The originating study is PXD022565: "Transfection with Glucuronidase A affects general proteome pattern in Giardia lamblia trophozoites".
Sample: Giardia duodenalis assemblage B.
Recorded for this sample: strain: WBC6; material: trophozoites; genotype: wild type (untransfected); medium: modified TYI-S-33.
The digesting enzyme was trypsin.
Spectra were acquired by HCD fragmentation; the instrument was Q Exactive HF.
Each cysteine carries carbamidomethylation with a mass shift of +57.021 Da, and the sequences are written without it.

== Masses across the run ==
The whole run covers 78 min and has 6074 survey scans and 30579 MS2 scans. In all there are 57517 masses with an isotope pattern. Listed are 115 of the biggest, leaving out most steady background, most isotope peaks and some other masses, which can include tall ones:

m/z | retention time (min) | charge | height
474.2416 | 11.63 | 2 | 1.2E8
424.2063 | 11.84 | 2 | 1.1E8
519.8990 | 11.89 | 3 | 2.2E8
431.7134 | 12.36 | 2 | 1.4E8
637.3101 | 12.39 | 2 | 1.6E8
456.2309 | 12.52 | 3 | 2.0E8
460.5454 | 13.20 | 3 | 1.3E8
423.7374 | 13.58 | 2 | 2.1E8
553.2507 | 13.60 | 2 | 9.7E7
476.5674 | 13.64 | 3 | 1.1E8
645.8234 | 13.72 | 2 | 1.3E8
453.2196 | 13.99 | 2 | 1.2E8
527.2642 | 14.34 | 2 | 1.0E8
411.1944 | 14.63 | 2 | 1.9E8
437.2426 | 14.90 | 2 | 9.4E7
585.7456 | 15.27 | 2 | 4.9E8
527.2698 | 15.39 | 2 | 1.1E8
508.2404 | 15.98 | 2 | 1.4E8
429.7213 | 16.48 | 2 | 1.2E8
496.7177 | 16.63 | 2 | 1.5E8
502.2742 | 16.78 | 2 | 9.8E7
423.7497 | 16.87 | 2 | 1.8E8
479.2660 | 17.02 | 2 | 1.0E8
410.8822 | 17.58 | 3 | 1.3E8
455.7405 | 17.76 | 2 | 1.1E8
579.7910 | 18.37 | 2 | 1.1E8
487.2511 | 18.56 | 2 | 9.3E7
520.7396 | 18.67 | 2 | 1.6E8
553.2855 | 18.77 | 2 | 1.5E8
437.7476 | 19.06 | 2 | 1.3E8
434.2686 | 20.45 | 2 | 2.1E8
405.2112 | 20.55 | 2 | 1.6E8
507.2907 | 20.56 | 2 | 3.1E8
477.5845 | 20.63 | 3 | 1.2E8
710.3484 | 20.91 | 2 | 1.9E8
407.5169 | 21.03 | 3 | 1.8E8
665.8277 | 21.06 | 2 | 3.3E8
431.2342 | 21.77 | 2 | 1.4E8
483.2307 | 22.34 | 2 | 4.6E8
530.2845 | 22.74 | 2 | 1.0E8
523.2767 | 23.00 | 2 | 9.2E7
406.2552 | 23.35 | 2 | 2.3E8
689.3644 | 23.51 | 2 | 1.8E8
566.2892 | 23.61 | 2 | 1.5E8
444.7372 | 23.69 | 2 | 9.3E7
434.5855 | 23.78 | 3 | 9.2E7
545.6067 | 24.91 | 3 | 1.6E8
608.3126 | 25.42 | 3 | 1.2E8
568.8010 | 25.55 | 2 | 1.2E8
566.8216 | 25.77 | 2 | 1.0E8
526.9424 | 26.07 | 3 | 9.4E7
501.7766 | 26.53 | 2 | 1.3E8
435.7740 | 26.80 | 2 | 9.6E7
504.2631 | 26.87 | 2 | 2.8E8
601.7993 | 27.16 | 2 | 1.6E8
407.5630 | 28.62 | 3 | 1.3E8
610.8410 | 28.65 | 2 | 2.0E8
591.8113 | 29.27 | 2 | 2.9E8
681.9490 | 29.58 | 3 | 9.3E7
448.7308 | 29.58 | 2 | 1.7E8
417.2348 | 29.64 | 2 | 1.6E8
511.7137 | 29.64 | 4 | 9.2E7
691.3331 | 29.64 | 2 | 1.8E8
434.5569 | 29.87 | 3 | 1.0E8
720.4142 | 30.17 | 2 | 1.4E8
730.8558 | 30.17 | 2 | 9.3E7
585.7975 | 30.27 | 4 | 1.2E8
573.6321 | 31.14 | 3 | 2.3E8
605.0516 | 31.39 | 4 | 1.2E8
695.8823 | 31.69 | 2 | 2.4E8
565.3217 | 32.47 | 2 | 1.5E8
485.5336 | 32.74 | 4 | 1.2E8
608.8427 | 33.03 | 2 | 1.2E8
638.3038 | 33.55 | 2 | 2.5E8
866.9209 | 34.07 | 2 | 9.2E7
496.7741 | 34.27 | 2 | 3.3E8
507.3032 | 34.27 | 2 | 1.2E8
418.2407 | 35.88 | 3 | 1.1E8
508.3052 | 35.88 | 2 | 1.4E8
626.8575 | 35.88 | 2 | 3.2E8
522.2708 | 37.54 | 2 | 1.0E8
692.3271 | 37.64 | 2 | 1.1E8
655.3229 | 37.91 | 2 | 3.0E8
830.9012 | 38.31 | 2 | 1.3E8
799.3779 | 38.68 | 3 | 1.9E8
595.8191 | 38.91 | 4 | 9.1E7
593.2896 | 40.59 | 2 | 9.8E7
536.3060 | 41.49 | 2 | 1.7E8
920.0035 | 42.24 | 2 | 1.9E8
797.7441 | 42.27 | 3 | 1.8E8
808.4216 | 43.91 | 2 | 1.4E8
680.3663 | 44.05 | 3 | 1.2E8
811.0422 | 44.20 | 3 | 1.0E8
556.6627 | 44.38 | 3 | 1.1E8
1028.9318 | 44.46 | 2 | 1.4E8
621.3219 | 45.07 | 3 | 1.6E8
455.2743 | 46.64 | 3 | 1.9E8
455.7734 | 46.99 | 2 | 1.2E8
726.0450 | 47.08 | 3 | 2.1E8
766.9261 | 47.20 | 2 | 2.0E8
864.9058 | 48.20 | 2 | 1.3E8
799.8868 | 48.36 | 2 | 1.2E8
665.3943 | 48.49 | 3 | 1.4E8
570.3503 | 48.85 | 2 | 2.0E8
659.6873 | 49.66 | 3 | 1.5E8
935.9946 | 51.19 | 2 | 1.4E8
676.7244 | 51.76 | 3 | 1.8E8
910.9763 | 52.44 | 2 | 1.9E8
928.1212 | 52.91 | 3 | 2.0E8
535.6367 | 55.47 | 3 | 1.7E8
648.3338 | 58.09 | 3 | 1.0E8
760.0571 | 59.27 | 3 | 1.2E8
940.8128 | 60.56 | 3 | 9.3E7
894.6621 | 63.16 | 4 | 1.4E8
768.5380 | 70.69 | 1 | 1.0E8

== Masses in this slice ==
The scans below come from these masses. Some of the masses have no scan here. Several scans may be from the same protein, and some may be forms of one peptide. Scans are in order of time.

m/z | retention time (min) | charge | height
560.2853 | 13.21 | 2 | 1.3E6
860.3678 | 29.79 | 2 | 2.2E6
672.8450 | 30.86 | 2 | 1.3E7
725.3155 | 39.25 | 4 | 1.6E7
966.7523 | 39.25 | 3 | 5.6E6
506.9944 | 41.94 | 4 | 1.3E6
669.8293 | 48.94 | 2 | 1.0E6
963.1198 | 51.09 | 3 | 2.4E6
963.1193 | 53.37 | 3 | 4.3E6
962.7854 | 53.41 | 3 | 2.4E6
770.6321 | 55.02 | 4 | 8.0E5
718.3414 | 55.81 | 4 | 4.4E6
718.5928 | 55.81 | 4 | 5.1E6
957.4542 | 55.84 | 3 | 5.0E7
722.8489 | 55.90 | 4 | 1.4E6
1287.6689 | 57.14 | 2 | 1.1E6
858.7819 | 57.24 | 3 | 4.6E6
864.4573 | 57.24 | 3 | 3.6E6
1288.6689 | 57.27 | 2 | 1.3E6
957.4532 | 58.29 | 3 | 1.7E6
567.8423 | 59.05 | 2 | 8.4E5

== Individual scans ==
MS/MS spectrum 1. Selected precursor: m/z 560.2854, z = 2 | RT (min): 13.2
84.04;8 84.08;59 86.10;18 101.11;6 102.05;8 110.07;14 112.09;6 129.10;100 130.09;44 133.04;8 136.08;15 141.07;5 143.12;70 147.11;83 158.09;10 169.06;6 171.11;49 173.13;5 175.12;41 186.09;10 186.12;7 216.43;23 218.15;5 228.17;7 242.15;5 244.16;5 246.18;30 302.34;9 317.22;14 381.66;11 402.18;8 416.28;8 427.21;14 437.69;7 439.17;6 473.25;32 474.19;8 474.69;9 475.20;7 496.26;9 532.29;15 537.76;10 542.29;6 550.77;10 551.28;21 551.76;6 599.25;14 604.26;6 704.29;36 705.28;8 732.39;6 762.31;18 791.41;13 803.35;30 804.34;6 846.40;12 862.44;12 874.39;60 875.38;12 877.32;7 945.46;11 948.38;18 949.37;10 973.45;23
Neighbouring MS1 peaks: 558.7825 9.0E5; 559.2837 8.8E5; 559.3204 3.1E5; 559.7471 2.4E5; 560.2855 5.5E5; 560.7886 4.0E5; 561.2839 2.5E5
ID: SRDDTEVAVK
Est. probability: 99%
Alternatives: none found
Assigned peaks:
84.04	imm. E-H2O
84.08	imm. K-NH3
101.11	imm. K
102.05	imm. E
112.09	imm. R-NH3
129.10	y1-H2O+
130.09	y1-NH3+
147.11	y1+
228.17	y2-H2O+
246.18	y2+
317.22	y3+
402.18	b7++
416.28	y4+
437.69	b8++
474.19	b4+
551.28	p-H2O++
551.76	p-NH3++
704.29	b6+
803.35	b7+
846.40	a8+
874.39	b8+
973.45	b9+

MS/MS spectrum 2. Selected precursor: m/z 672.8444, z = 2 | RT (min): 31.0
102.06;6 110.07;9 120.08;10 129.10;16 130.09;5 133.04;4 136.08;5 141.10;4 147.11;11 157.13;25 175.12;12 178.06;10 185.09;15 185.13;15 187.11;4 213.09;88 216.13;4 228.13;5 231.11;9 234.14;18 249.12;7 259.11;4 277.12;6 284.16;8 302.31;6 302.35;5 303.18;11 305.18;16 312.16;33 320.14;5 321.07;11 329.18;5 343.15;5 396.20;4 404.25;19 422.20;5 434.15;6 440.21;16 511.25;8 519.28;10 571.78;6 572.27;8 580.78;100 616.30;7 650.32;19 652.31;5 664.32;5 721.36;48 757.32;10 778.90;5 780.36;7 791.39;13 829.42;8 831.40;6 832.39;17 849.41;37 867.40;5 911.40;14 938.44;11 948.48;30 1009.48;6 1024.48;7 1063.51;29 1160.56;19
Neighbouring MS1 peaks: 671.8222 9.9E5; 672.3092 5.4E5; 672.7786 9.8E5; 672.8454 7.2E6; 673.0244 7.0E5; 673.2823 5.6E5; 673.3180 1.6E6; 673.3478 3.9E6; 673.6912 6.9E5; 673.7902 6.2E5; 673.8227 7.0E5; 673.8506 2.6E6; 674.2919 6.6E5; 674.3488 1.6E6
ID: LAPDVQAMDVASK
Est. probability: 99%
Alternatives: none found
Assigned peaks:
129.10	y1-H2O+
130.09	y1-NH3+
147.11	y1+
157.13	a2+
185.09	internal PD-CO
185.13	b2+
213.09	internal PD
216.13	y2-H2O+
228.13	internal VQ
234.14	y2+
305.18	y3+
312.16	internal PDV
404.25	y4+
440.21	internal PDVQ
511.25	internal PDVQA
519.28	y5+
571.78	y11-H2O++
572.27	y11-NH3++
580.78	y11++
616.30	y12++
650.32	y6+
721.36	y7+
831.40	y8-H2O+
832.39	y8-NH3+
849.41	y8+
948.48	y9+
1063.51	y10+
1160.56	y11+

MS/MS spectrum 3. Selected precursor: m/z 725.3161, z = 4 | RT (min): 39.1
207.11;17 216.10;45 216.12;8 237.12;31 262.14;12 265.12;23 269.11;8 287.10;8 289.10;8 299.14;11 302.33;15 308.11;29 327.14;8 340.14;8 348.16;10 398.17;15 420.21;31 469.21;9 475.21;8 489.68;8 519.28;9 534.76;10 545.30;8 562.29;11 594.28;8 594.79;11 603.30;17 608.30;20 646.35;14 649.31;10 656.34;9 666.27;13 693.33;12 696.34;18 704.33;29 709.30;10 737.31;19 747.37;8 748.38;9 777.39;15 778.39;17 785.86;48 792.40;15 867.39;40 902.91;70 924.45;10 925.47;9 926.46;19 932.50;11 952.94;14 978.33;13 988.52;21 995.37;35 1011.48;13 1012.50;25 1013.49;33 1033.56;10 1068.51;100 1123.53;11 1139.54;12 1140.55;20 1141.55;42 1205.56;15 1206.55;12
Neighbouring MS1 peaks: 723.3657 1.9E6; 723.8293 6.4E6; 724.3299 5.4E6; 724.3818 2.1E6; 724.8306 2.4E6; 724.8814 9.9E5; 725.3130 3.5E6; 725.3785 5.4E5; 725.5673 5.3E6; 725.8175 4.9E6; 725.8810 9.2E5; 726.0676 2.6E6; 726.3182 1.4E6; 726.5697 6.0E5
ID: YTTDNNGNDVAYYAMHPWEHVSADK
Est. probability: 99%
Alternatives: none found
Assigned peaks:
237.12	a2+
262.14	y2+
265.12	b2+
269.11	internal MH
287.10	internal GND
299.14	internal YY-CO
327.14	internal YY
340.14	internal AMH
348.16	b3-H2O+
398.17	internal AYY
420.21	y4+
469.21	internal AYYA
519.28	y5+
534.76	y9++
594.28	y10-H2O++
603.30	y10++
649.31	internal PWEHV
656.34	y6+
704.33	y12++
785.86	y13++
867.39	y14++
902.91	y15++
978.33	b9-NH3+
995.37	b9+
1068.51	y9+
1205.56	y10+
Further peaks fit a co-eluting peptide: FCQSFMTELQR [z=2] - b2+ 308.11, y4+ 545.30, y5+ 646.35, y6+ 777.39, y9+ 1139.54

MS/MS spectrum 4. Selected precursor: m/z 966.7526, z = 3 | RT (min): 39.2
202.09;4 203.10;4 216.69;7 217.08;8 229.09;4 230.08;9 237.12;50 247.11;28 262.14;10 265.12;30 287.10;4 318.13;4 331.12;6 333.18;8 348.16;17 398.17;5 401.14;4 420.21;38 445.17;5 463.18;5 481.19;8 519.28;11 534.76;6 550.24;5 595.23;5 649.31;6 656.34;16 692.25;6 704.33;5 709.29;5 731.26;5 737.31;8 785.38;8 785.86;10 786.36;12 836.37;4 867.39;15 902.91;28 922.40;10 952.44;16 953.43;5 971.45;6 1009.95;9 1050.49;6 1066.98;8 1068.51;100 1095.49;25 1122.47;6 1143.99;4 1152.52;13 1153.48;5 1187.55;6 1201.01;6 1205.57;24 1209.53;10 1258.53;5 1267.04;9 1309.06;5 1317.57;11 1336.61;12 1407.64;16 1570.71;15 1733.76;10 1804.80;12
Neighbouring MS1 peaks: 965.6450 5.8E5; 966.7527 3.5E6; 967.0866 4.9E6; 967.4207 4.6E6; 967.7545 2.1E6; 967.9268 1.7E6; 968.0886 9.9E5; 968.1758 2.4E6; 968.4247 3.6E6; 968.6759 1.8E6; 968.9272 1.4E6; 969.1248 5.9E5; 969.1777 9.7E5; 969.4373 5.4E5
The same neutral mass as scan 3, in a different charge state and at about the same time. The peaks in common include that scan's y6+, y9+, y9++, y10+, y12++, y13++, y14++ and y15++.
ID: YTTDNNGNDVAYYAMHPWEHVSADK
Est. probability: 99%
Alternatives: none found
Assigned peaks:
203.10	internal TT
217.08	internal TD
229.09	internal NN
230.08	internal DN
237.12	a2+
247.11	b2-H2O+
262.14	y2+
265.12	b2+
287.10	internal GND
318.13	internal TTD
331.12	internal TDN
333.18	y3+
348.16	b3-H2O+
398.17	internal AYY
401.14	internal DNNG
420.21	y4+
445.17	internal TDNN
463.18	b4-H2O+
481.19	b4+
519.28	y5+
534.76	y9++
595.23	b5+
649.31	internal PWEHV
656.34	y6+
692.25	b6-NH3+
704.33	y12++
709.29	b6+
785.38	y7+
785.86	y13++
786.36	y13++ M+1
867.39	y14++
902.91	y15++
952.44	y16++
971.45	y8+
1009.95	y17++
1050.49	y9-H2O+
1066.98	y18++
1068.51	y9+
1095.49	y19++
1143.99	y20-NH3++
1152.52	y20++
1187.55	y10-H2O+
1201.01	y21-NH3++
1205.57	y10+
1209.53	y21++
1258.53	y22-NH3++
1267.04	y22++
1309.06	y23-NH3++
1317.57	y23++
1336.61	y11+
1407.64	y12+
1570.71	y13+
1733.76	y14+
1804.80	y15+

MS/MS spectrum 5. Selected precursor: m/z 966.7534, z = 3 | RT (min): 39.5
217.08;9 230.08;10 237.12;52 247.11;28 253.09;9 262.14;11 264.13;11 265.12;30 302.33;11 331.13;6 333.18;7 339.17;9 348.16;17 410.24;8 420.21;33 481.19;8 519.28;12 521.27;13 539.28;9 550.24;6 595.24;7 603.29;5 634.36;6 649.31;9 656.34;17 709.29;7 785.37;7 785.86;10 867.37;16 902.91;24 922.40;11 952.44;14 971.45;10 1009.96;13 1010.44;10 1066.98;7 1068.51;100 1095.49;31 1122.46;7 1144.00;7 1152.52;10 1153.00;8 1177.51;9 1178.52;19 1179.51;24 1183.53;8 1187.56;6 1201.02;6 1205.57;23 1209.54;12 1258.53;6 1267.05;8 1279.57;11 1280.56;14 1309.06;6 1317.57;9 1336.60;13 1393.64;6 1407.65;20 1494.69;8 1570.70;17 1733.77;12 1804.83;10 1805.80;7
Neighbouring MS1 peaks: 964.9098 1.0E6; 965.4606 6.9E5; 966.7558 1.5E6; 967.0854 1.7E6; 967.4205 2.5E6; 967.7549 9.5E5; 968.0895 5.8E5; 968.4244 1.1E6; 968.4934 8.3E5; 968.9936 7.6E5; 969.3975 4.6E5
Same precursor as scan 4 and at about the same time. The peaks in common include scan 4's y16++, y17++, y18++, y19++, y20++, y21++, y22++ and y23++.
ID: YTTDNNGNDVAYYAMHPWEHVSADK
Est. probability: 99%
Alternatives: none found
Assigned peaks:
217.08	internal TD
230.08	internal DN
237.12	a2+
247.11	b2-H2O+
262.14	y2+
265.12	b2+
331.13	internal TDN
333.18	y3+
348.16	b3-H2O+
420.21	y4+
481.19	b4+
519.28	y5+
550.24	internal HPWE
595.24	b5+
603.29	y10++
649.31	internal PWEHV
656.34	y6+
785.37	y7+
785.86	y13++
902.91	y15++
952.44	y16++
971.45	y8+
1009.96	y17++
1066.98	y18++
1068.51	y9+
1095.49	y19++
1144.00	y20-NH3++
1152.52	y20++
1187.56	y10-H2O+
1201.02	y21-NH3++
1205.57	y10+
1209.54	y21++
1258.53	y22-NH3++
1267.05	y22++
1309.06	y23-NH3++
1317.57	y23++
1336.60	y11+
1407.65	y12+
1570.70	y13+
1733.77	y14+
1804.83	y15+

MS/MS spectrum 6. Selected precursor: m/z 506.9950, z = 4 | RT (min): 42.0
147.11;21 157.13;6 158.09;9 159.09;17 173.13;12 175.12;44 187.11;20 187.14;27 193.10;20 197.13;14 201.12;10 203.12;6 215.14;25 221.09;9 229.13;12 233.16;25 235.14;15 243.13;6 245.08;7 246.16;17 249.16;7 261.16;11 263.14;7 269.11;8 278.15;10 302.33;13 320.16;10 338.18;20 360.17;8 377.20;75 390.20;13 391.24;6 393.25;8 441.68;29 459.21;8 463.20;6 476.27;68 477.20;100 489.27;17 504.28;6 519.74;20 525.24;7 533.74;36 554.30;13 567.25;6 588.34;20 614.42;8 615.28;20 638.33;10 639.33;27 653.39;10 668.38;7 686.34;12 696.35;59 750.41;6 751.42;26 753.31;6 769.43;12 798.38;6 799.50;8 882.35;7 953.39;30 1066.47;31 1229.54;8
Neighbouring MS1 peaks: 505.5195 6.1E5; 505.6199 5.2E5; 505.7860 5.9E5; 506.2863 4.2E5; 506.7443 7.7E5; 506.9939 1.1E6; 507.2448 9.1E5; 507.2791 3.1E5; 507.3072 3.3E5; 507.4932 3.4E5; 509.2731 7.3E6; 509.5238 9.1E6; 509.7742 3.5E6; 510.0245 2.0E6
ID: none found

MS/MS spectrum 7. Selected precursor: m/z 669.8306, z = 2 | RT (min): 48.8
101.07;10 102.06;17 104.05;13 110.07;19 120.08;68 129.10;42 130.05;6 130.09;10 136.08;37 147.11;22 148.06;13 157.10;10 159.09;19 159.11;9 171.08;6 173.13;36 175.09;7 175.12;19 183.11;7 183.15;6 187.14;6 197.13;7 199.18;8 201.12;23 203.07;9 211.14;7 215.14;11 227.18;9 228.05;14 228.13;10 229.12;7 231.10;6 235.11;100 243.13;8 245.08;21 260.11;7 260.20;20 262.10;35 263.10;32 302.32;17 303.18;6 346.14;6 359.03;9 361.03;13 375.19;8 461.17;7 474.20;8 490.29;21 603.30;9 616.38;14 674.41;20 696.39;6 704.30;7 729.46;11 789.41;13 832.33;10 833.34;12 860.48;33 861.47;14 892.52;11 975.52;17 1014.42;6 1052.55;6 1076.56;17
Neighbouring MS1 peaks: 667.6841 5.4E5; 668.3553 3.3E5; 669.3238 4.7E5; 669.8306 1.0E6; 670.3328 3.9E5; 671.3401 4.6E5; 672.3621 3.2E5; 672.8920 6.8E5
ID: DFTDWAITEIK
Est. probability: 99%
Alternatives: none found
Assigned peaks:
102.06	imm. E
120.08	imm. F
129.10	y1-H2O+
130.09	y1-NH3+
147.11	y1+
159.09	imm. W
235.11	a2+
260.20	y2+
263.10	b2+
346.14	b3-H2O+
461.17	b4-H2O+
474.20	internal TDWA
490.29	y4+
674.41	y6+
860.48	y7+
975.52	y8+
1076.56	y9+

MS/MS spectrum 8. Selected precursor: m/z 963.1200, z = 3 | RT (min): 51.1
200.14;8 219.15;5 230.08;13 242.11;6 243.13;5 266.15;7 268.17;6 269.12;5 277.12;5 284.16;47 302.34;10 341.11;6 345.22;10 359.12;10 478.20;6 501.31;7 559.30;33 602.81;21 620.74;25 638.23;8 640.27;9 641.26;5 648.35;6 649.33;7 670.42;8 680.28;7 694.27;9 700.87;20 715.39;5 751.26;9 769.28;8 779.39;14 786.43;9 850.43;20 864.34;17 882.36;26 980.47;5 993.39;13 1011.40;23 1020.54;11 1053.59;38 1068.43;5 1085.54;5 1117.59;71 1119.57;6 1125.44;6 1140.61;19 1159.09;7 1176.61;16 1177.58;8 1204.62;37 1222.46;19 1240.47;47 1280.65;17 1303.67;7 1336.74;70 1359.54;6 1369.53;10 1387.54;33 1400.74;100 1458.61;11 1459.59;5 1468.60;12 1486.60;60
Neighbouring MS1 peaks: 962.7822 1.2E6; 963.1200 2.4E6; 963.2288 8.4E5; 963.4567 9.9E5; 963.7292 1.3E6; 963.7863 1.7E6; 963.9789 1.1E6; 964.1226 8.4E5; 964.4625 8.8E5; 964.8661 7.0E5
ID: EGGPHCMLEGGDFVPVSPGLAMM[+15.9949]GVGLR with an M+1 precursor
Est. probability: 95%
Alternatives: EGGPHCMLEGGDFVPVSPGLAM[+15.9949]MGVGLR with an M+1 precursor (5%)
The site of the modification is ambiguous.
Assigned peaks, assuming the first:
230.08	internal GGD
242.11	internal SPG
243.13	internal LE
266.15	internal PVS-H2O
268.17	internal PGL
284.16	internal PVS
345.22	y3+
359.12	internal EGGD
478.20	b5+
501.31	y5+
559.30	y11++
602.81	y12++
620.74	b12++
638.23	b6+
648.35	y6+
694.27	b13++
700.87	y14++
715.39	y7-CH4SO+
751.26	b7-H2O+
769.28	b7+
779.39	y7+
786.43	y8-CH4SO+
850.43	y8+
864.34	b8-H2O+
882.36	b8+
993.39	b9-H2O+
1011.40	b9+
1020.54	y10+
1053.59	y11-CH4SO+
1068.43	b10+
1117.59	y11+
1125.44	b11+
1140.61	y12-CH4SO+
1204.62	y12+
1222.46	b12-H2O+
1240.47	b12+
1303.67	y13+
1336.74	y14-CH4SO+
1359.54	a13+
1369.53	b13-H2O+
1387.54	b13+
1400.74	y14+
1458.61	a14+
1468.60	b14-H2O+
1486.60	b14+

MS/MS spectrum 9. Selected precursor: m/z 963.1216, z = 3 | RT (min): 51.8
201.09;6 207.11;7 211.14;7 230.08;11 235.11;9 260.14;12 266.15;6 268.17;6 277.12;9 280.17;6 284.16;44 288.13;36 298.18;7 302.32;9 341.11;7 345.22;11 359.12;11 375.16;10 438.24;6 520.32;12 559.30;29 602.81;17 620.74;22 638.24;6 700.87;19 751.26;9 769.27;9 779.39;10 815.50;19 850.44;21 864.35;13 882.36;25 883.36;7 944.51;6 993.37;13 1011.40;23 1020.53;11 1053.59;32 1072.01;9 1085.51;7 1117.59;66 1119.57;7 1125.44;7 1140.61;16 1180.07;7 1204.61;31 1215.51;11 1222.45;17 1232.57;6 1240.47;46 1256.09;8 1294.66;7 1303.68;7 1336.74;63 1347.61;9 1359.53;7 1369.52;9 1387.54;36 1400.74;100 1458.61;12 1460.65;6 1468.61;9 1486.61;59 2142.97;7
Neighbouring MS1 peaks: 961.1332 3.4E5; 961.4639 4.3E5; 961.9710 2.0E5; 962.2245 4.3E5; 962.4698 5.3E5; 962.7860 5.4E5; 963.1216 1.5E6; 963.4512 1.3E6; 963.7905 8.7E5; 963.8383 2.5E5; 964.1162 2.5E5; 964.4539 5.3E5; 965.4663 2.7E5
ID: EGGPHCMLEGGDFVPVSPGLAMM[+15.9949]GVGLR with an M+1 precursor
Est. probability: 50%
Alternatives: EGGPHCMLEGGDFVPVSPGLAM[+15.9949]MGVGLR with an M+1 precursor (45%)
The site of the modification is ambiguous.
Assigned peaks, assuming the first:
230.08	internal GGD
266.15	internal PVS-H2O
268.17	internal PGL
284.16	internal PVS
345.22	y3+
359.12	internal EGGD
438.24	internal PVSPG
559.30	y11++
602.81	y12++
620.74	b12++
638.24	b6+
700.87	y14++
751.26	b7-H2O+
769.27	b7+
779.39	y7+
850.44	y8+
864.35	b8-H2O+
882.36	b8+
1011.40	b9+
1020.53	y10+
1053.59	y11-CH4SO+
1117.59	y11+
1125.44	b11+
1140.61	y12-CH4SO+
1204.61	y12+
1222.45	b12-H2O+
1240.47	b12+
1303.68	y13+
1336.74	y14-CH4SO+
1347.61	b27-H2O++
1369.52	b13-H2O+
1387.54	b13+
1400.74	y14+
1458.61	a14+
1468.61	b14-H2O+
1486.61	b14+

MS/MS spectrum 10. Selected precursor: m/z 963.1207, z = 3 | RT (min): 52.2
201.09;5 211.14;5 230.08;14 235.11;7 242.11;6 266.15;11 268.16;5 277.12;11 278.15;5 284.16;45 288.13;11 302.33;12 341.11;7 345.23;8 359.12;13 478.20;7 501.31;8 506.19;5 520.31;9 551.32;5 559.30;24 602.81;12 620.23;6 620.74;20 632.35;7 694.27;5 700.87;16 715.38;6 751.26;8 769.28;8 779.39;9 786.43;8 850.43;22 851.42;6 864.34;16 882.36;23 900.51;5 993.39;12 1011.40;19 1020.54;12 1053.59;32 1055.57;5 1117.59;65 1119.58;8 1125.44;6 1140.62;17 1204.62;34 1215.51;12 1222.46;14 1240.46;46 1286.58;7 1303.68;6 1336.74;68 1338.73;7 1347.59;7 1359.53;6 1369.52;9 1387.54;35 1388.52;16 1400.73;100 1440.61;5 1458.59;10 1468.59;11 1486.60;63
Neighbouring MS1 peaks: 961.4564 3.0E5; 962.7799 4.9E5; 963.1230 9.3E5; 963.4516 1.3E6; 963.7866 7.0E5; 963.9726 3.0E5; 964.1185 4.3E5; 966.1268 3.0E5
ID: EGGPHCMLEGGDFVPVSPGLAM[+15.9949]MGVGLR with an M+1 precursor
Est. probability: 90%
Alternatives: EGGPHCMLEGGDFVPVSPGLAMM[+15.9949]GVGLR with an M+1 precursor (5%)
The site of the modification is ambiguous.
Assigned peaks, assuming the first:
230.08	internal GGD
242.11	internal SPG
266.15	internal PVS-H2O
268.16	internal PGL
284.16	internal PVS
345.23	y3+
359.12	internal EGGD
478.20	b5+
501.31	y5+
551.32	internal PVSPGL
559.30	y11++
602.81	y12++
620.23	b6-H2O+
620.74	b12++
632.35	y6+
694.27	b13++
700.87	y14++
751.26	b7-H2O+
769.28	b7+
779.39	y7+
786.43	y8-CH4SO+
850.43	y8+
864.34	b8-H2O+
882.36	b8+
993.39	b9-H2O+
1011.40	b9+
1020.54	y10+
1053.59	y11-CH4SO+
1117.59	y11+
1125.44	b11+
1140.62	y12-CH4SO+
1204.62	y12+
1222.46	b12-H2O+
1240.46	b12+
1303.68	y13+
1336.74	y14-CH4SO+
1347.59	b27-H2O++
1359.53	a13+
1369.52	b13-H2O+
1387.54	b13+
1400.73	y14+
1468.59	b14-H2O+
1486.60	b14+

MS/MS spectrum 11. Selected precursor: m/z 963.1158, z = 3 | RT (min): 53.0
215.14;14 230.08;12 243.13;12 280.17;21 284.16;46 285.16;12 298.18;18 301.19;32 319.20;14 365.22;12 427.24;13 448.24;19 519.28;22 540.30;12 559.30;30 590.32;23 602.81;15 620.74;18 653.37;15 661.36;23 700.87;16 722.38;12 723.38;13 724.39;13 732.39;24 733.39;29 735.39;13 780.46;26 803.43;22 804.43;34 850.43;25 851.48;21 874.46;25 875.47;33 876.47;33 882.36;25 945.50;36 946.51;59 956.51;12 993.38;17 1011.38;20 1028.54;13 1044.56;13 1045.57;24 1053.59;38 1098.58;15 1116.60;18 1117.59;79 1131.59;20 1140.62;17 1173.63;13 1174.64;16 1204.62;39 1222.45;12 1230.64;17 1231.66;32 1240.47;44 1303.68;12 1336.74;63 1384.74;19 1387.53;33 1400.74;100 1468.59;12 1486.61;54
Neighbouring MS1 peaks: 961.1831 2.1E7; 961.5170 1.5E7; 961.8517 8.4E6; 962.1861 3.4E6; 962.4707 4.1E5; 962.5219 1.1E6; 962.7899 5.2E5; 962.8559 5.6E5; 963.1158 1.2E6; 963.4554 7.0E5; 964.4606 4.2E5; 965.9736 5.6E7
ID: EGGPHCMLEGGDFVPVSPGLAM[+15.9949]MGVGLR with an M+1 precursor
Est. probability: 45%
Alternatives: EGGPHCMLEGGDFVPVSPGLAMM[+15.9949]GVGLR with an M+1 precursor (40%)
The site of the modification is ambiguous.
Assigned peaks, assuming the first:
230.08	internal GGD
284.16	internal PVS
559.30	y11++
602.81	y12++
620.74	b12++
700.87	y14++
850.43	y8+
882.36	b8+
993.38	b9-H2O+
1053.59	y11-CH4SO+
1117.59	y11+
1140.62	y12-CH4SO+
1204.62	y12+
1222.45	b12-H2O+
1240.47	b12+
1303.68	y13+
1336.74	y14-CH4SO+
1387.53	b13+
1400.74	y14+
1468.59	b14-H2O+
1486.61	b14+

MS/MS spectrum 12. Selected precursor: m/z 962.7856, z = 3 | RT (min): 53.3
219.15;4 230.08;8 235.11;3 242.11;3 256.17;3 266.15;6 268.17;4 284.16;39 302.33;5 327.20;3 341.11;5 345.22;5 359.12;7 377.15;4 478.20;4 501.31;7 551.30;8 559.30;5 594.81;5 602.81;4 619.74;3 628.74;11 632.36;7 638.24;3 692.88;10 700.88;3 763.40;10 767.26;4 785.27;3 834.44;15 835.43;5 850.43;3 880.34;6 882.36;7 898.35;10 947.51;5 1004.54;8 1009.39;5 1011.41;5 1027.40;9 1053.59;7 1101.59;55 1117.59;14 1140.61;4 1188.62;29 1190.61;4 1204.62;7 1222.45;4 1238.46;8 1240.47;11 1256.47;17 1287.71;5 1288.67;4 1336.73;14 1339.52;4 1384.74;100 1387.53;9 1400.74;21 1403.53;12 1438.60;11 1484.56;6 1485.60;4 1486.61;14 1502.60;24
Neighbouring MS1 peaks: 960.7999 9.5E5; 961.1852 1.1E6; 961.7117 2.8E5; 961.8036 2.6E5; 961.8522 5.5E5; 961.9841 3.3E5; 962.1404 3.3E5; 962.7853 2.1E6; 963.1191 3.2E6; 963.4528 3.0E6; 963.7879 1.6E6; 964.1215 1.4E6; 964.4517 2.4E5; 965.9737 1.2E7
ID: EGGPHCM[+15.9949]LEGGDFVPVSPGLAMMGVGLR
Est. probability: 99%
Alternatives: none found
Assigned peaks:
230.08	internal GGD
242.11	internal SPG
266.15	internal PVS-H2O
268.17	internal PGL
284.16	internal PVS
327.20	internal GVGL
345.22	y3+
359.12	internal EGGD
377.15	internal GGDF
478.20	b5+
501.31	y5+
551.30	y11++
594.81	y12++
619.74	b12-H2O++
628.74	b12++
632.36	y6+
638.24	b6+
692.88	y14++
763.40	y7+
767.26	b7-H2O+
785.27	b7+
834.44	y8+
880.34	b8-H2O+
898.35	b8+
947.51	y9+
1004.54	y10+
1009.39	b9-H2O+
1027.40	b9+
1101.59	y11+
1188.62	y12+
1238.46	b12-H2O+
1256.47	b12+
1384.74	y14+
1403.53	b13+
1438.60	b14-CH4SO+
1502.60	b14+

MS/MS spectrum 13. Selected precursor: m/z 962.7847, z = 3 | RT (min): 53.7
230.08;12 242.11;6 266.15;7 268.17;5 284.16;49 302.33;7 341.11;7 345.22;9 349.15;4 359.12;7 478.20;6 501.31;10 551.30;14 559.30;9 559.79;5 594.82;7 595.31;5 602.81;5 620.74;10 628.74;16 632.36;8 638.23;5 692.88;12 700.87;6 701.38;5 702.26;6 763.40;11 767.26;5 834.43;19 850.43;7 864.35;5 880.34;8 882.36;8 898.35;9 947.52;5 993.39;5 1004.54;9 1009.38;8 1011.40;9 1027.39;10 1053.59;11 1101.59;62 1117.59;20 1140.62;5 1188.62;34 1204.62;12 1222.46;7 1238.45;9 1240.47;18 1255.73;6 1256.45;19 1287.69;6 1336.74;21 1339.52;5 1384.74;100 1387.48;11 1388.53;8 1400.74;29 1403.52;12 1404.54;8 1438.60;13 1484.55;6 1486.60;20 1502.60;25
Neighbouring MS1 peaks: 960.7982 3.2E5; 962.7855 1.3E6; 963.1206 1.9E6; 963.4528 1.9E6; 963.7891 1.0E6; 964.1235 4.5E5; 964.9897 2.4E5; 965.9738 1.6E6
The same precursor as scan 12 and at about the same time. Shared peaks include scan 12's y9+, y10+, y11+, y11++, y12+, y12++, y14+ and y14++.
ID: EGGPHCM[+15.9949]LEGGDFVPVSPGLAMMGVGLR
Est. probability: 99%
Alternatives: none found
Assigned peaks:
230.08	internal GGD
242.11	internal SPG
266.15	internal PVS-H2O
268.17	internal PGL
284.16	internal PVS
345.22	y3+
359.12	internal EGGD
478.20	b5+
501.31	y5+
551.30	y11++
594.82	y12++
628.74	b12++
632.36	y6+
638.23	b6+
692.88	y14++
702.26	b13++
763.40	y7+
767.26	b7-H2O+
834.43	y8+
880.34	b8-H2O+
898.35	b8+
947.52	y9+
1004.54	y10+
1009.38	b9-H2O+
1027.39	b9+
1101.59	y11+
1188.62	y12+
1238.45	b12-H2O+
1256.45	b12+
1287.69	y13+
1384.74	y14+
1403.52	b13+
1438.60	b14-CH4SO+
1502.60	b14+

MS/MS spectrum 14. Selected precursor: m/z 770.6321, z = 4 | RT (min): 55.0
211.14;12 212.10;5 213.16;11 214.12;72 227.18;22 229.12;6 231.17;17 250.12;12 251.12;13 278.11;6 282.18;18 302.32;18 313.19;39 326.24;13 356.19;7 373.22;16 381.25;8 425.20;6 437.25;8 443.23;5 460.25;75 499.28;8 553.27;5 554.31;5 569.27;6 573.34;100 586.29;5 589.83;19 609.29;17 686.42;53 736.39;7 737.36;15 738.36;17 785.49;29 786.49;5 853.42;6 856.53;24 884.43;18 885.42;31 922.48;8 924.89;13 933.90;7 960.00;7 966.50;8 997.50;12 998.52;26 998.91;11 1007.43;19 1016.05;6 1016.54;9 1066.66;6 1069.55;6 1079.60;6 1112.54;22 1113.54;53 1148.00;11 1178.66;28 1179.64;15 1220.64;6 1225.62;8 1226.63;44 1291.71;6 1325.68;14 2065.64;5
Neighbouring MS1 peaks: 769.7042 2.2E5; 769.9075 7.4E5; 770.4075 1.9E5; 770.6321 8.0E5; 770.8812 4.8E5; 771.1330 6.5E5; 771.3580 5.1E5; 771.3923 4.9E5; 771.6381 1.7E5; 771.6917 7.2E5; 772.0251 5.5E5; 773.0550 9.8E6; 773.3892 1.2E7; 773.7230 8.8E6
ID: AKDAISDDDKNMEQSMSFPLAVILSPTR
Est. probability: 90%
Alternatives: none found
Assigned peaks:
282.18	internal PLA
326.24	internal VIL
356.19	y3-NH3+
373.22	y3+
381.25	internal PLAV
443.23	y4-NH3+
460.25	y4+
499.28	b5+
573.34	y5+
686.42	y6+
785.49	y7+
856.53	y8+
924.89	b17-H2O++
933.90	b17++
998.91	b18-NH3++
1007.43	b18++
1066.66	y10+
1148.00	b21++
Further peaks fit a co-eluting peptide: VNVLDLFQGDYVR [z=2] - b2+ 214.12, b3+ 313.19, y3+ 437.25, y6+ 737.36, y7+ 884.43, y9+ 1112.54, y10+ 1225.62

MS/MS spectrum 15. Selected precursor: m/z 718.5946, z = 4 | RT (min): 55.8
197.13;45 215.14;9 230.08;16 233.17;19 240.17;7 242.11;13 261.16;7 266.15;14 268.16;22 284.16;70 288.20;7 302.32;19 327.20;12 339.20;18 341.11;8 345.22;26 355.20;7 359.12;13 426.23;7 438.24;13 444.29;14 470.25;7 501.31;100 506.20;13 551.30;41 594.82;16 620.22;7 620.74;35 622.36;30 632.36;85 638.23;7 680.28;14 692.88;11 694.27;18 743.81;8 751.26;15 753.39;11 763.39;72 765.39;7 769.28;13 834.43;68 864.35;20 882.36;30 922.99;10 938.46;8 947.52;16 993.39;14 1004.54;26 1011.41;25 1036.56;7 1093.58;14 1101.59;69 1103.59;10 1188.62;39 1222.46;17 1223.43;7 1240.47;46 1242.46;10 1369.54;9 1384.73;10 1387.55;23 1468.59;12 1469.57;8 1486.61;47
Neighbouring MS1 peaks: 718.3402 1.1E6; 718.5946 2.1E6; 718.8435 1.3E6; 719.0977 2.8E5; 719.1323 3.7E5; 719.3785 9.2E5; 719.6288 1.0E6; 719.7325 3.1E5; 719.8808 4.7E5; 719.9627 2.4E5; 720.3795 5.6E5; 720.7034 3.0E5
ID: EGGPHCMLEGGDFVPVSPGLAMMGVGLR with an M+1 precursor
Est. probability: 99%
Alternatives: none found
Assigned peaks:
197.13	internal VP
230.08	internal GGD
242.11	internal SPG
266.15	internal PVS-H2O
268.16	internal PGL
284.16	internal PVS
288.20	y2+
327.20	internal GVGL
339.20	internal PGLA
345.22	y3+
355.20	internal SPGL
359.12	internal EGGD
438.24	internal PVSPG
444.29	y4+
470.25	internal PGLAM
501.31	y5+
506.20	b9++
551.30	y11++
594.82	y12++
620.22	b6-H2O+
620.74	b12++
632.36	y6+
638.23	b6+
692.88	y14++
694.27	b13++
743.81	b14++
751.26	b7-H2O+
763.39	y7+
769.28	b7+
834.43	y8+
864.35	b8-H2O+
882.36	b8+
947.52	y9+
993.39	b9-H2O+
1004.54	y10+
1011.41	b9+
1101.59	y11+
1188.62	y12+
1222.46	b12-H2O+
1240.47	b12+
1369.54	b13-H2O+
1384.73	y14+
1387.55	b13+
1468.59	b14-H2O+
1486.61	b14+

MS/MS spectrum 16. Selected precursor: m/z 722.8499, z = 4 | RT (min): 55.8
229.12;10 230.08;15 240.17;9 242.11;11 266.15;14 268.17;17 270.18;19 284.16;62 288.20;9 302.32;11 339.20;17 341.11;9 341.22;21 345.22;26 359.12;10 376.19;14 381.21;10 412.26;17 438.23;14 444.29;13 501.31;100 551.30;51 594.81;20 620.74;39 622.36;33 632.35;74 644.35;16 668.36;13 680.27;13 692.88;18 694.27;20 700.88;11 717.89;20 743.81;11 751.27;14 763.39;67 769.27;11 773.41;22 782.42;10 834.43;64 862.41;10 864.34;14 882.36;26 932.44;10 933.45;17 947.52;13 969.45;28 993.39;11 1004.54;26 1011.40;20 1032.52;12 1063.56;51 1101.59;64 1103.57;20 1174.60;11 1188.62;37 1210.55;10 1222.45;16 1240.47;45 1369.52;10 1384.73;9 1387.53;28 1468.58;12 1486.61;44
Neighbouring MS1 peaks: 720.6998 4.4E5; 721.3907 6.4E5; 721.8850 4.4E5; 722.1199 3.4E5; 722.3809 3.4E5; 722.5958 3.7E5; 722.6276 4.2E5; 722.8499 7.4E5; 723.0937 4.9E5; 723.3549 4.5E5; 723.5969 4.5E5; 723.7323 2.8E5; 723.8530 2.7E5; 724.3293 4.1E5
ID: EGGPHCMLEGGDFVP[+15.9949]VSPGLAMMGVGLR with an M+2 precursor
Est. probability: 90%
Alternatives: none found
Assigned peaks:
230.08	internal GGD
242.11	internal SPG
266.15	internal VSP-H2O
268.17	internal PGL
270.18	internal VGL
284.16	internal VSP
288.20	y2+
339.20	internal PGLA
345.22	y3+
359.12	internal EGGD
444.29	y4+
501.31	y5+
551.30	y11++
594.81	y12++
620.74	b12++
632.35	y6+
644.35	y13++
694.27	b13++
743.81	b14++
751.27	b7-H2O+
763.39	y7+
769.27	b7+
834.43	y8+
864.34	b8-H2O+
882.36	b8+
947.52	y9+
993.39	b9-H2O+
1004.54	y10+
1011.40	b9+
1101.59	y11+
1188.62	y12+
1222.45	b12-H2O+
1240.47	b12+
1369.52	b13-H2O+
1387.53	b13+
1468.58	b14-H2O+
1486.61	b14+

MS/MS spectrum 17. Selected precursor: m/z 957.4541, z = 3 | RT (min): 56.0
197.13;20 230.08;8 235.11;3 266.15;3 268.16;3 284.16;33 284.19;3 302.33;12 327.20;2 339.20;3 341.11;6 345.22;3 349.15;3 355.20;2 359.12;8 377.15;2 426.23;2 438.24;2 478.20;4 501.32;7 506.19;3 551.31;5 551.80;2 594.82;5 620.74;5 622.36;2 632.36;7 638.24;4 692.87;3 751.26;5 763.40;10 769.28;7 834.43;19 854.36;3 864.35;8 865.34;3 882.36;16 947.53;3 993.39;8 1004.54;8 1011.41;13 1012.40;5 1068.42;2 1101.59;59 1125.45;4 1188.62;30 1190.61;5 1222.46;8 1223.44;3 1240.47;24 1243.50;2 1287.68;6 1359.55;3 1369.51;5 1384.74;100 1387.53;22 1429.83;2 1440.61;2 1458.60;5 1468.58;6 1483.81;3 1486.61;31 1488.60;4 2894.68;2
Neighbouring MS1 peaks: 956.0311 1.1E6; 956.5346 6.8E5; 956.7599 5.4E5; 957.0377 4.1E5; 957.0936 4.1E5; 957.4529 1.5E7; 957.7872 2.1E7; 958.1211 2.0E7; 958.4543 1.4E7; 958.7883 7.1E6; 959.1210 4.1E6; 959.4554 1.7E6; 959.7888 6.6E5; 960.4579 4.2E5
Relative to scan 13, this peptide measures about 15.99 Da lighter. Recurring here: that scan's y10+, y11+, y11++, y12+, y12++, y13+, y14+ and y14++. Shifted by that mass, divided by the ion's charge: that scan's b8+ to 882.36, b9+ to 1011.41, b12+ to 1240.47, b12++ to 620.74, b13+ to 1387.53.
ID: EGGPHCMLEGGDFVPVSPGLAMMGVGLR
Est. probability: 99%
Alternatives: none found
Assigned peaks:
197.13	internal VP
230.08	internal GGD
266.15	internal PVS-H2O
268.16	internal PGL
284.16	internal PVS
327.20	internal GVGL
339.20	internal PGLA
345.22	y3+
355.20	internal SPGL
359.12	internal EGGD
377.15	internal GGDF
438.24	internal PVSPG
478.20	b5+
501.32	y5+
551.31	y11++
594.82	y12++
620.74	b12++
632.36	y6+
638.24	b6+
692.87	y14++
751.26	b7-H2O+
763.40	y7+
769.28	b7+
834.43	y8+
864.35	b8-H2O+
882.36	b8+
947.53	y9+
993.39	b9-H2O+
1004.54	y10+
1011.41	b9+
1068.42	b10+
1101.59	y11+
1125.45	b11+
1188.62	y12+
1222.46	b12-H2O+
1240.47	b12+
1287.68	y13+
1359.55	a13+
1384.74	y14+
1387.53	b13+
1468.58	b14-H2O+
1483.81	y15+
1486.61	b14+

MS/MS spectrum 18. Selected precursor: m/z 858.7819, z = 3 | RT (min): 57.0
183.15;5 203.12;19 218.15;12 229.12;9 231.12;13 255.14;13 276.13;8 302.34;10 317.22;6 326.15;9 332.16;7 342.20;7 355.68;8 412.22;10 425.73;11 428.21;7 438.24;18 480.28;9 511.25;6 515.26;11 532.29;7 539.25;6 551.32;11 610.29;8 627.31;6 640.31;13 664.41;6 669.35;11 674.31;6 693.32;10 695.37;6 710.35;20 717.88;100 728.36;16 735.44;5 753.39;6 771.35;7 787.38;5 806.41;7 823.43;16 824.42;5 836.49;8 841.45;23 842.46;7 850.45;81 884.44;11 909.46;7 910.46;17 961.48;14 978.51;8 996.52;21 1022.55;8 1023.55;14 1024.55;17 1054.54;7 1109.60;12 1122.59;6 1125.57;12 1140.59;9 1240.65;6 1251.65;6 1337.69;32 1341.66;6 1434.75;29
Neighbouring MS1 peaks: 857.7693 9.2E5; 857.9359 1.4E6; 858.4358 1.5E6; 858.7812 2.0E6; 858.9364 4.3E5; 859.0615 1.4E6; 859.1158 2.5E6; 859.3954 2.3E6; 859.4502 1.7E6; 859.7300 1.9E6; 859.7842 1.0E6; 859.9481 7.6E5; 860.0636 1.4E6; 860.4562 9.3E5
ID: QAIDQATIIDAPPMICTAIIGYAK
Est. probability: 99%
Alternatives: none found
Assigned peaks:
218.15	y2+
229.12	internal ID
326.15	internal PPM
342.20	internal IID
428.21	b4+
438.24	y4+
539.25	b5-NH3+
551.32	y5+
610.29	b6-NH3+
627.31	b6+
664.41	y6+
669.35	y12++
710.35	b7-H2O+
717.88	y13++
728.36	b7+
735.44	y7+
753.39	y14++
823.43	b8-H2O+
824.42	b8-NH3+
836.49	y8+
841.45	b8+
978.51	y9-H2O+
996.52	y9+
1109.60	y10+
1122.59	b11-H2O+
1140.59	b11+
1240.65	y11+
1337.69	y12+
1434.75	y13+
Further peaks fit a co-eluting peptide: MVTMDGLNWGESEFQPLCYGLK [z=3] - b2+ 231.12, y3+ 317.22, b3+ 332.16, y4+ 480.28, y5+ 640.31, y7+ 850.45, y9+ 1125.57

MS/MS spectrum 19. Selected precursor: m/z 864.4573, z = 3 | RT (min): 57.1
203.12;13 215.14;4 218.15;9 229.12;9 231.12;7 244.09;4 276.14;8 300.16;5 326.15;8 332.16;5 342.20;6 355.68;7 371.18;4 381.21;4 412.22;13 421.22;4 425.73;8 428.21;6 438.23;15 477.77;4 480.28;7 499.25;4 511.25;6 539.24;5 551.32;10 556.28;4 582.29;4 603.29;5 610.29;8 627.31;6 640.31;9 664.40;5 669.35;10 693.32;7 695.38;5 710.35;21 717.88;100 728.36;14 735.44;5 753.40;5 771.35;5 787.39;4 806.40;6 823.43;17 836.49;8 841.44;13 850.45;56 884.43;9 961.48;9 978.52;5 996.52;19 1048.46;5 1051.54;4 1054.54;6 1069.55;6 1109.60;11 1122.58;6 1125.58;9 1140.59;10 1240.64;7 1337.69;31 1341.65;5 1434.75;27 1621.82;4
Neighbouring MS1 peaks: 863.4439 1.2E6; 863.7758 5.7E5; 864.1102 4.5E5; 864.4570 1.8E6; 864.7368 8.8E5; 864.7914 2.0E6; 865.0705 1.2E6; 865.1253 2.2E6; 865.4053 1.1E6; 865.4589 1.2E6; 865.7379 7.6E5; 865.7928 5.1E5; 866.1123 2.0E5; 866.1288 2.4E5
ID: QAIDQATIIDAP[+15.9949]PMICTAIIGYAK with an M+1 precursor
Est. probability: 75%
Alternatives: QAIDQATIIDAPPM[+15.9949]ICTAIIGYAK with an M+1 precursor (15%)
The site of the modification is ambiguous.
Assigned peaks, assuming the first:
218.15	y2+
300.16	internal AID
342.20	internal IID
381.21	y3+
428.21	b4+
438.23	y4+
539.24	b5-NH3+
551.32	y5+
556.28	b5+
610.29	b6-NH3+
627.31	b6+
664.40	y6+
669.35	y12++
710.35	b7-H2O+
728.36	b7+
735.44	y7+
823.43	b8-H2O+
836.49	y8+
841.44	b8+
996.52	y9+
1051.54	b10-H2O+
1069.55	b10+
1109.60	y10+
1122.58	b11-H2O+
1140.59	b11+
1240.64	y11+
1337.69	y12+

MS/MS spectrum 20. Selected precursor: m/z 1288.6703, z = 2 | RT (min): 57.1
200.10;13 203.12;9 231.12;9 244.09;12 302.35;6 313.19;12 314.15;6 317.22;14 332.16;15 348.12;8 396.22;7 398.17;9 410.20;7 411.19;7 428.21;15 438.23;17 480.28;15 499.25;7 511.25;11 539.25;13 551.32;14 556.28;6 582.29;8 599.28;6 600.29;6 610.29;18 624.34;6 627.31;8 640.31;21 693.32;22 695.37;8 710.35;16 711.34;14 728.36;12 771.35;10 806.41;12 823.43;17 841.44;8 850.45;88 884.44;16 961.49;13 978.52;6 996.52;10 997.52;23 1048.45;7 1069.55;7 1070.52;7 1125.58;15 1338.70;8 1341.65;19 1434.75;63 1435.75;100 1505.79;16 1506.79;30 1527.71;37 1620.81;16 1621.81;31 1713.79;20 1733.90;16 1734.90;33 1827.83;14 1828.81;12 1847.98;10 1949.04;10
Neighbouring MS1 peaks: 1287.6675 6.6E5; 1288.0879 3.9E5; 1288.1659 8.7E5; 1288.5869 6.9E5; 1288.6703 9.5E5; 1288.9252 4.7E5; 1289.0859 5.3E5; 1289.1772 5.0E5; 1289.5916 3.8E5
ID: QAIDQATIIDAPPMICTAIIGYAK with an M+2 precursor
Est. probability: 99%
Alternatives: none found
Assigned peaks:
200.10	b2+
313.19	b3+
410.20	b4-H2O+
411.19	b4-NH3+
428.21	b4+
438.23	y4+
539.25	b5-NH3+
551.32	y5+
556.28	b5+
610.29	b6-NH3+
627.31	b6+
710.35	b7-H2O+
728.36	b7+
823.43	b8-H2O+
841.44	b8+
996.52	y9+
997.52	y9+ M+1
1069.55	b10+
1434.75	y13+
1435.75	y13+ M+1
1505.79	y14+
1506.79	y14+ M+1
1620.81	y15+
1621.81	y15+ M+1
1733.90	y16+
1734.90	y16+ M+1

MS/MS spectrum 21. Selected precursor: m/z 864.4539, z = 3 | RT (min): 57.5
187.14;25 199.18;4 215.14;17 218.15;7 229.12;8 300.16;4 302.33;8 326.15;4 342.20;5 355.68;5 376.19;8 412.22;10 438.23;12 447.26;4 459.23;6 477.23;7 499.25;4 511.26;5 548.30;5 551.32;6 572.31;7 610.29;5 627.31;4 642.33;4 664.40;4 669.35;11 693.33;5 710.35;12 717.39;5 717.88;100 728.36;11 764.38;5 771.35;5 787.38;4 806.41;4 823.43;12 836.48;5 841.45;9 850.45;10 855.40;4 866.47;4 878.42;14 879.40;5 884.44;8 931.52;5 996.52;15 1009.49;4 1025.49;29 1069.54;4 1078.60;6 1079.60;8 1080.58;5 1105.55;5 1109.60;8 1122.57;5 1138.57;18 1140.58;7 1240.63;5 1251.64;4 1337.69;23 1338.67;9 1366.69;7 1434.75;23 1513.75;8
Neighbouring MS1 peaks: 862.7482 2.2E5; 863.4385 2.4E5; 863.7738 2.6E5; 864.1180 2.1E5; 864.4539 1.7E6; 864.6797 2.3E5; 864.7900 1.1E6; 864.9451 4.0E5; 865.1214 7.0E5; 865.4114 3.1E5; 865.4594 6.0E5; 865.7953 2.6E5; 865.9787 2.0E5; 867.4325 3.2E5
ID: QAIDQATIIDAP[+15.9949]PMICTAIIGYAK with an M+1 precursor
Est. probability: 45%
Alternatives: QAIDQATIIDAPPM[+15.9949]ICTAIIGYAK with an M+1 precursor (45%)
The site of the modification is ambiguous.
Assigned peaks, assuming the first:
218.15	y2+
300.16	internal AID
342.20	internal IID
438.23	y4+
447.26	internal IIGY
551.32	y5+
610.29	b6-NH3+
627.31	b6+
664.40	y6+
669.35	y12++
710.35	b7-H2O+
728.36	b7+
823.43	b8-H2O+
836.48	y8+
841.45	b8+
996.52	y9+
1069.54	b10+
1109.60	y10+
1122.57	b11-H2O+
1140.58	b11+
1240.63	y11+
1337.69	y12+

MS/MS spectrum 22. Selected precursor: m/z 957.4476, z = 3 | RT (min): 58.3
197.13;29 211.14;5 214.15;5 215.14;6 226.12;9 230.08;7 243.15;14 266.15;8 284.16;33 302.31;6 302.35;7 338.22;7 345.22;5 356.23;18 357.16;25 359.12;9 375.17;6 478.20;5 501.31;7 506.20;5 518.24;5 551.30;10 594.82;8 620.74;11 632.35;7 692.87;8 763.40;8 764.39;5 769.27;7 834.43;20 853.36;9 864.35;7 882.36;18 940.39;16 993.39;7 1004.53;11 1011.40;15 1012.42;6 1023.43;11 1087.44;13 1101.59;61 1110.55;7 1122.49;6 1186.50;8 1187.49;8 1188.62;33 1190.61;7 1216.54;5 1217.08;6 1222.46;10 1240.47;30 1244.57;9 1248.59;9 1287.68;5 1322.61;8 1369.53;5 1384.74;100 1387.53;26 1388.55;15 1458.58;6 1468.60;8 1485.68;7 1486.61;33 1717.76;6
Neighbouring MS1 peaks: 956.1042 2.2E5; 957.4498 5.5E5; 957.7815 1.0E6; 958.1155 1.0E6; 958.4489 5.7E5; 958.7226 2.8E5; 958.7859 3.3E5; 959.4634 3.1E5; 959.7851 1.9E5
The same precursor as scan 17, but 2 min later. Recurring here: that scan's y10+, y11+, y11++, y12+, y12++, y13+, y14+ and y14++.
ID: EGGPHCMLEGGDFVPVSPGLAMMGVGLR
Est. probability: 90%
Alternatives: none found
Assigned peaks:
197.13	internal VP
230.08	internal GGD
266.15	internal PVS-H2O
284.16	internal PVS
345.22	y3+
359.12	internal EGGD
478.20	b5+
501.31	y5+
506.20	b9++
551.30	y11++
594.82	y12++
620.74	b12++
632.35	y6+
692.87	y14++
763.40	y7+
769.27	b7+
834.43	y8+
864.35	b8-H2O+
882.36	b8+
993.39	b9-H2O+
1004.53	y10+
1011.40	b9+
1101.59	y11+
1188.62	y12+
1222.46	b12-H2O+
1240.47	b12+
1287.68	y13+
1369.53	b13-H2O+
1384.74	y14+
1387.53	b13+
1468.60	b14-H2O+
1486.61	b14+

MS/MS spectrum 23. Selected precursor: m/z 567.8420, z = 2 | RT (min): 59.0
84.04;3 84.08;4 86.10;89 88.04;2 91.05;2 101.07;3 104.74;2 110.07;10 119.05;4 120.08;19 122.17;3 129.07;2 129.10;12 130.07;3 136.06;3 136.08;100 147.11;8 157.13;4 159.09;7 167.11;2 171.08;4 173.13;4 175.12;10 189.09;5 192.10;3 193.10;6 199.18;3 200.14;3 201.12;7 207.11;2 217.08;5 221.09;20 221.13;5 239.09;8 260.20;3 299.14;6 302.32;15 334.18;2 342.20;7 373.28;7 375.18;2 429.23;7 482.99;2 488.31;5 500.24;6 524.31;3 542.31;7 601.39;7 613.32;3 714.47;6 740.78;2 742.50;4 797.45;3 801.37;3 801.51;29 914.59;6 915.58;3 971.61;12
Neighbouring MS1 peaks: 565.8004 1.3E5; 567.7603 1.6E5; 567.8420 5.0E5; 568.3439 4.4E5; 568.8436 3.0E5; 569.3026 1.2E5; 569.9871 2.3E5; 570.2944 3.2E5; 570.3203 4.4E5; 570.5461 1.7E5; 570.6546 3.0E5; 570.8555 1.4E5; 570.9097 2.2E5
ID: YGISLLDLLK
Est. probability: 99%
Alternatives: none found
Assigned peaks:
84.08	imm. K-NH3
86.10	imm. L/I
88.04	imm. D
129.10	y1-H2O+
136.08	imm. Y
147.11	y1+
173.13	internal IS-CO
193.10	a2+
201.12	internal IS
221.09	b2+
260.20	y2+
334.18	b3+
342.20	internal LLD
373.28	y3+
429.23	internal SLLD
488.31	y4+
601.39	y5+
714.47	y6+
801.51	y7+
914.59	y8+
971.61	y9+

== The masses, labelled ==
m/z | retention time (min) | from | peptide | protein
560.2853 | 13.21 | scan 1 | SRDDTEVAVK | Kinase/ CMGC CLK (A0A132NZ07)
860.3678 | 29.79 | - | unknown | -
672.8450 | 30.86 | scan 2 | LAPDVQAMDVASK | -
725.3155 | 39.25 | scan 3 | YTTDNNGNDVAYYAMHPWEHVSADK | -
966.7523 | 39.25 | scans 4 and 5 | YTTDNNGNDVAYYAMHPWEHVSADK | -
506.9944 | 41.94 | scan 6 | unknown | -
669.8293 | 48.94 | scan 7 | DFTDWAITEIK | -
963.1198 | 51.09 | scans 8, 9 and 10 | EGGPHCMLEGGDFVPVSPGLAMM[+15.9949]GVGLR with an M+1 precursor (site uncertain) | -
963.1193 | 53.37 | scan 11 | EGGPHCMLEGGDFVPVSPGLAM[+15.9949]MGVGLR with an M+1 precursor (site uncertain) | -
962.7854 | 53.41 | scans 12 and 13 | EGGPHCM[+15.9949]LEGGDFVPVSPGLAMMGVGLR | -
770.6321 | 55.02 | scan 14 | AKDAISDDDKNMEQSMSFPLAVILSPTR | -
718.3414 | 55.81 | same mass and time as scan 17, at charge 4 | EGGPHCMLEGGDFVPVSPGLAMMGVGLR | -
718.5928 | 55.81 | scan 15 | EGGPHCMLEGGDFVPVSPGLAMMGVGLR with an M+1 precursor | -
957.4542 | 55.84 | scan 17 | EGGPHCMLEGGDFVPVSPGLAMMGVGLR | -
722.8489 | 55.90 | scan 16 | EGGPHCMLEGGDFVP[+15.9949]VSPGLAMMGVGLR with an M+2 precursor | -
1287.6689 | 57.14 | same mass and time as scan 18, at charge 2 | QAIDQATIIDAPPMICTAIIGYAK | -
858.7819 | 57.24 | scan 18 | QAIDQATIIDAPPMICTAIIGYAK | -
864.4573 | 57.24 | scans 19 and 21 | QAIDQATIIDAP[+15.9949]PMICTAIIGYAK with an M+1 precursor (site uncertain) | -
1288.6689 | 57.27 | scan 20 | QAIDQATIIDAPPMICTAIIGYAK with an M+2 precursor | -
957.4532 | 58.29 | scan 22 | EGGPHCMLEGGDFVPVSPGLAMMGVGLR | -
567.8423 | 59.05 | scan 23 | YGISLLDLLK | Kinase/ CMGC CLK (A0A132NZ07)

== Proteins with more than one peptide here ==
- Scans 1 and 23: 2 peptides of Kinase/ CMGC CLK (QR46_0622, A0A132NZ07). These scans cover residues 67-76 and 149-158 of its 444 residues.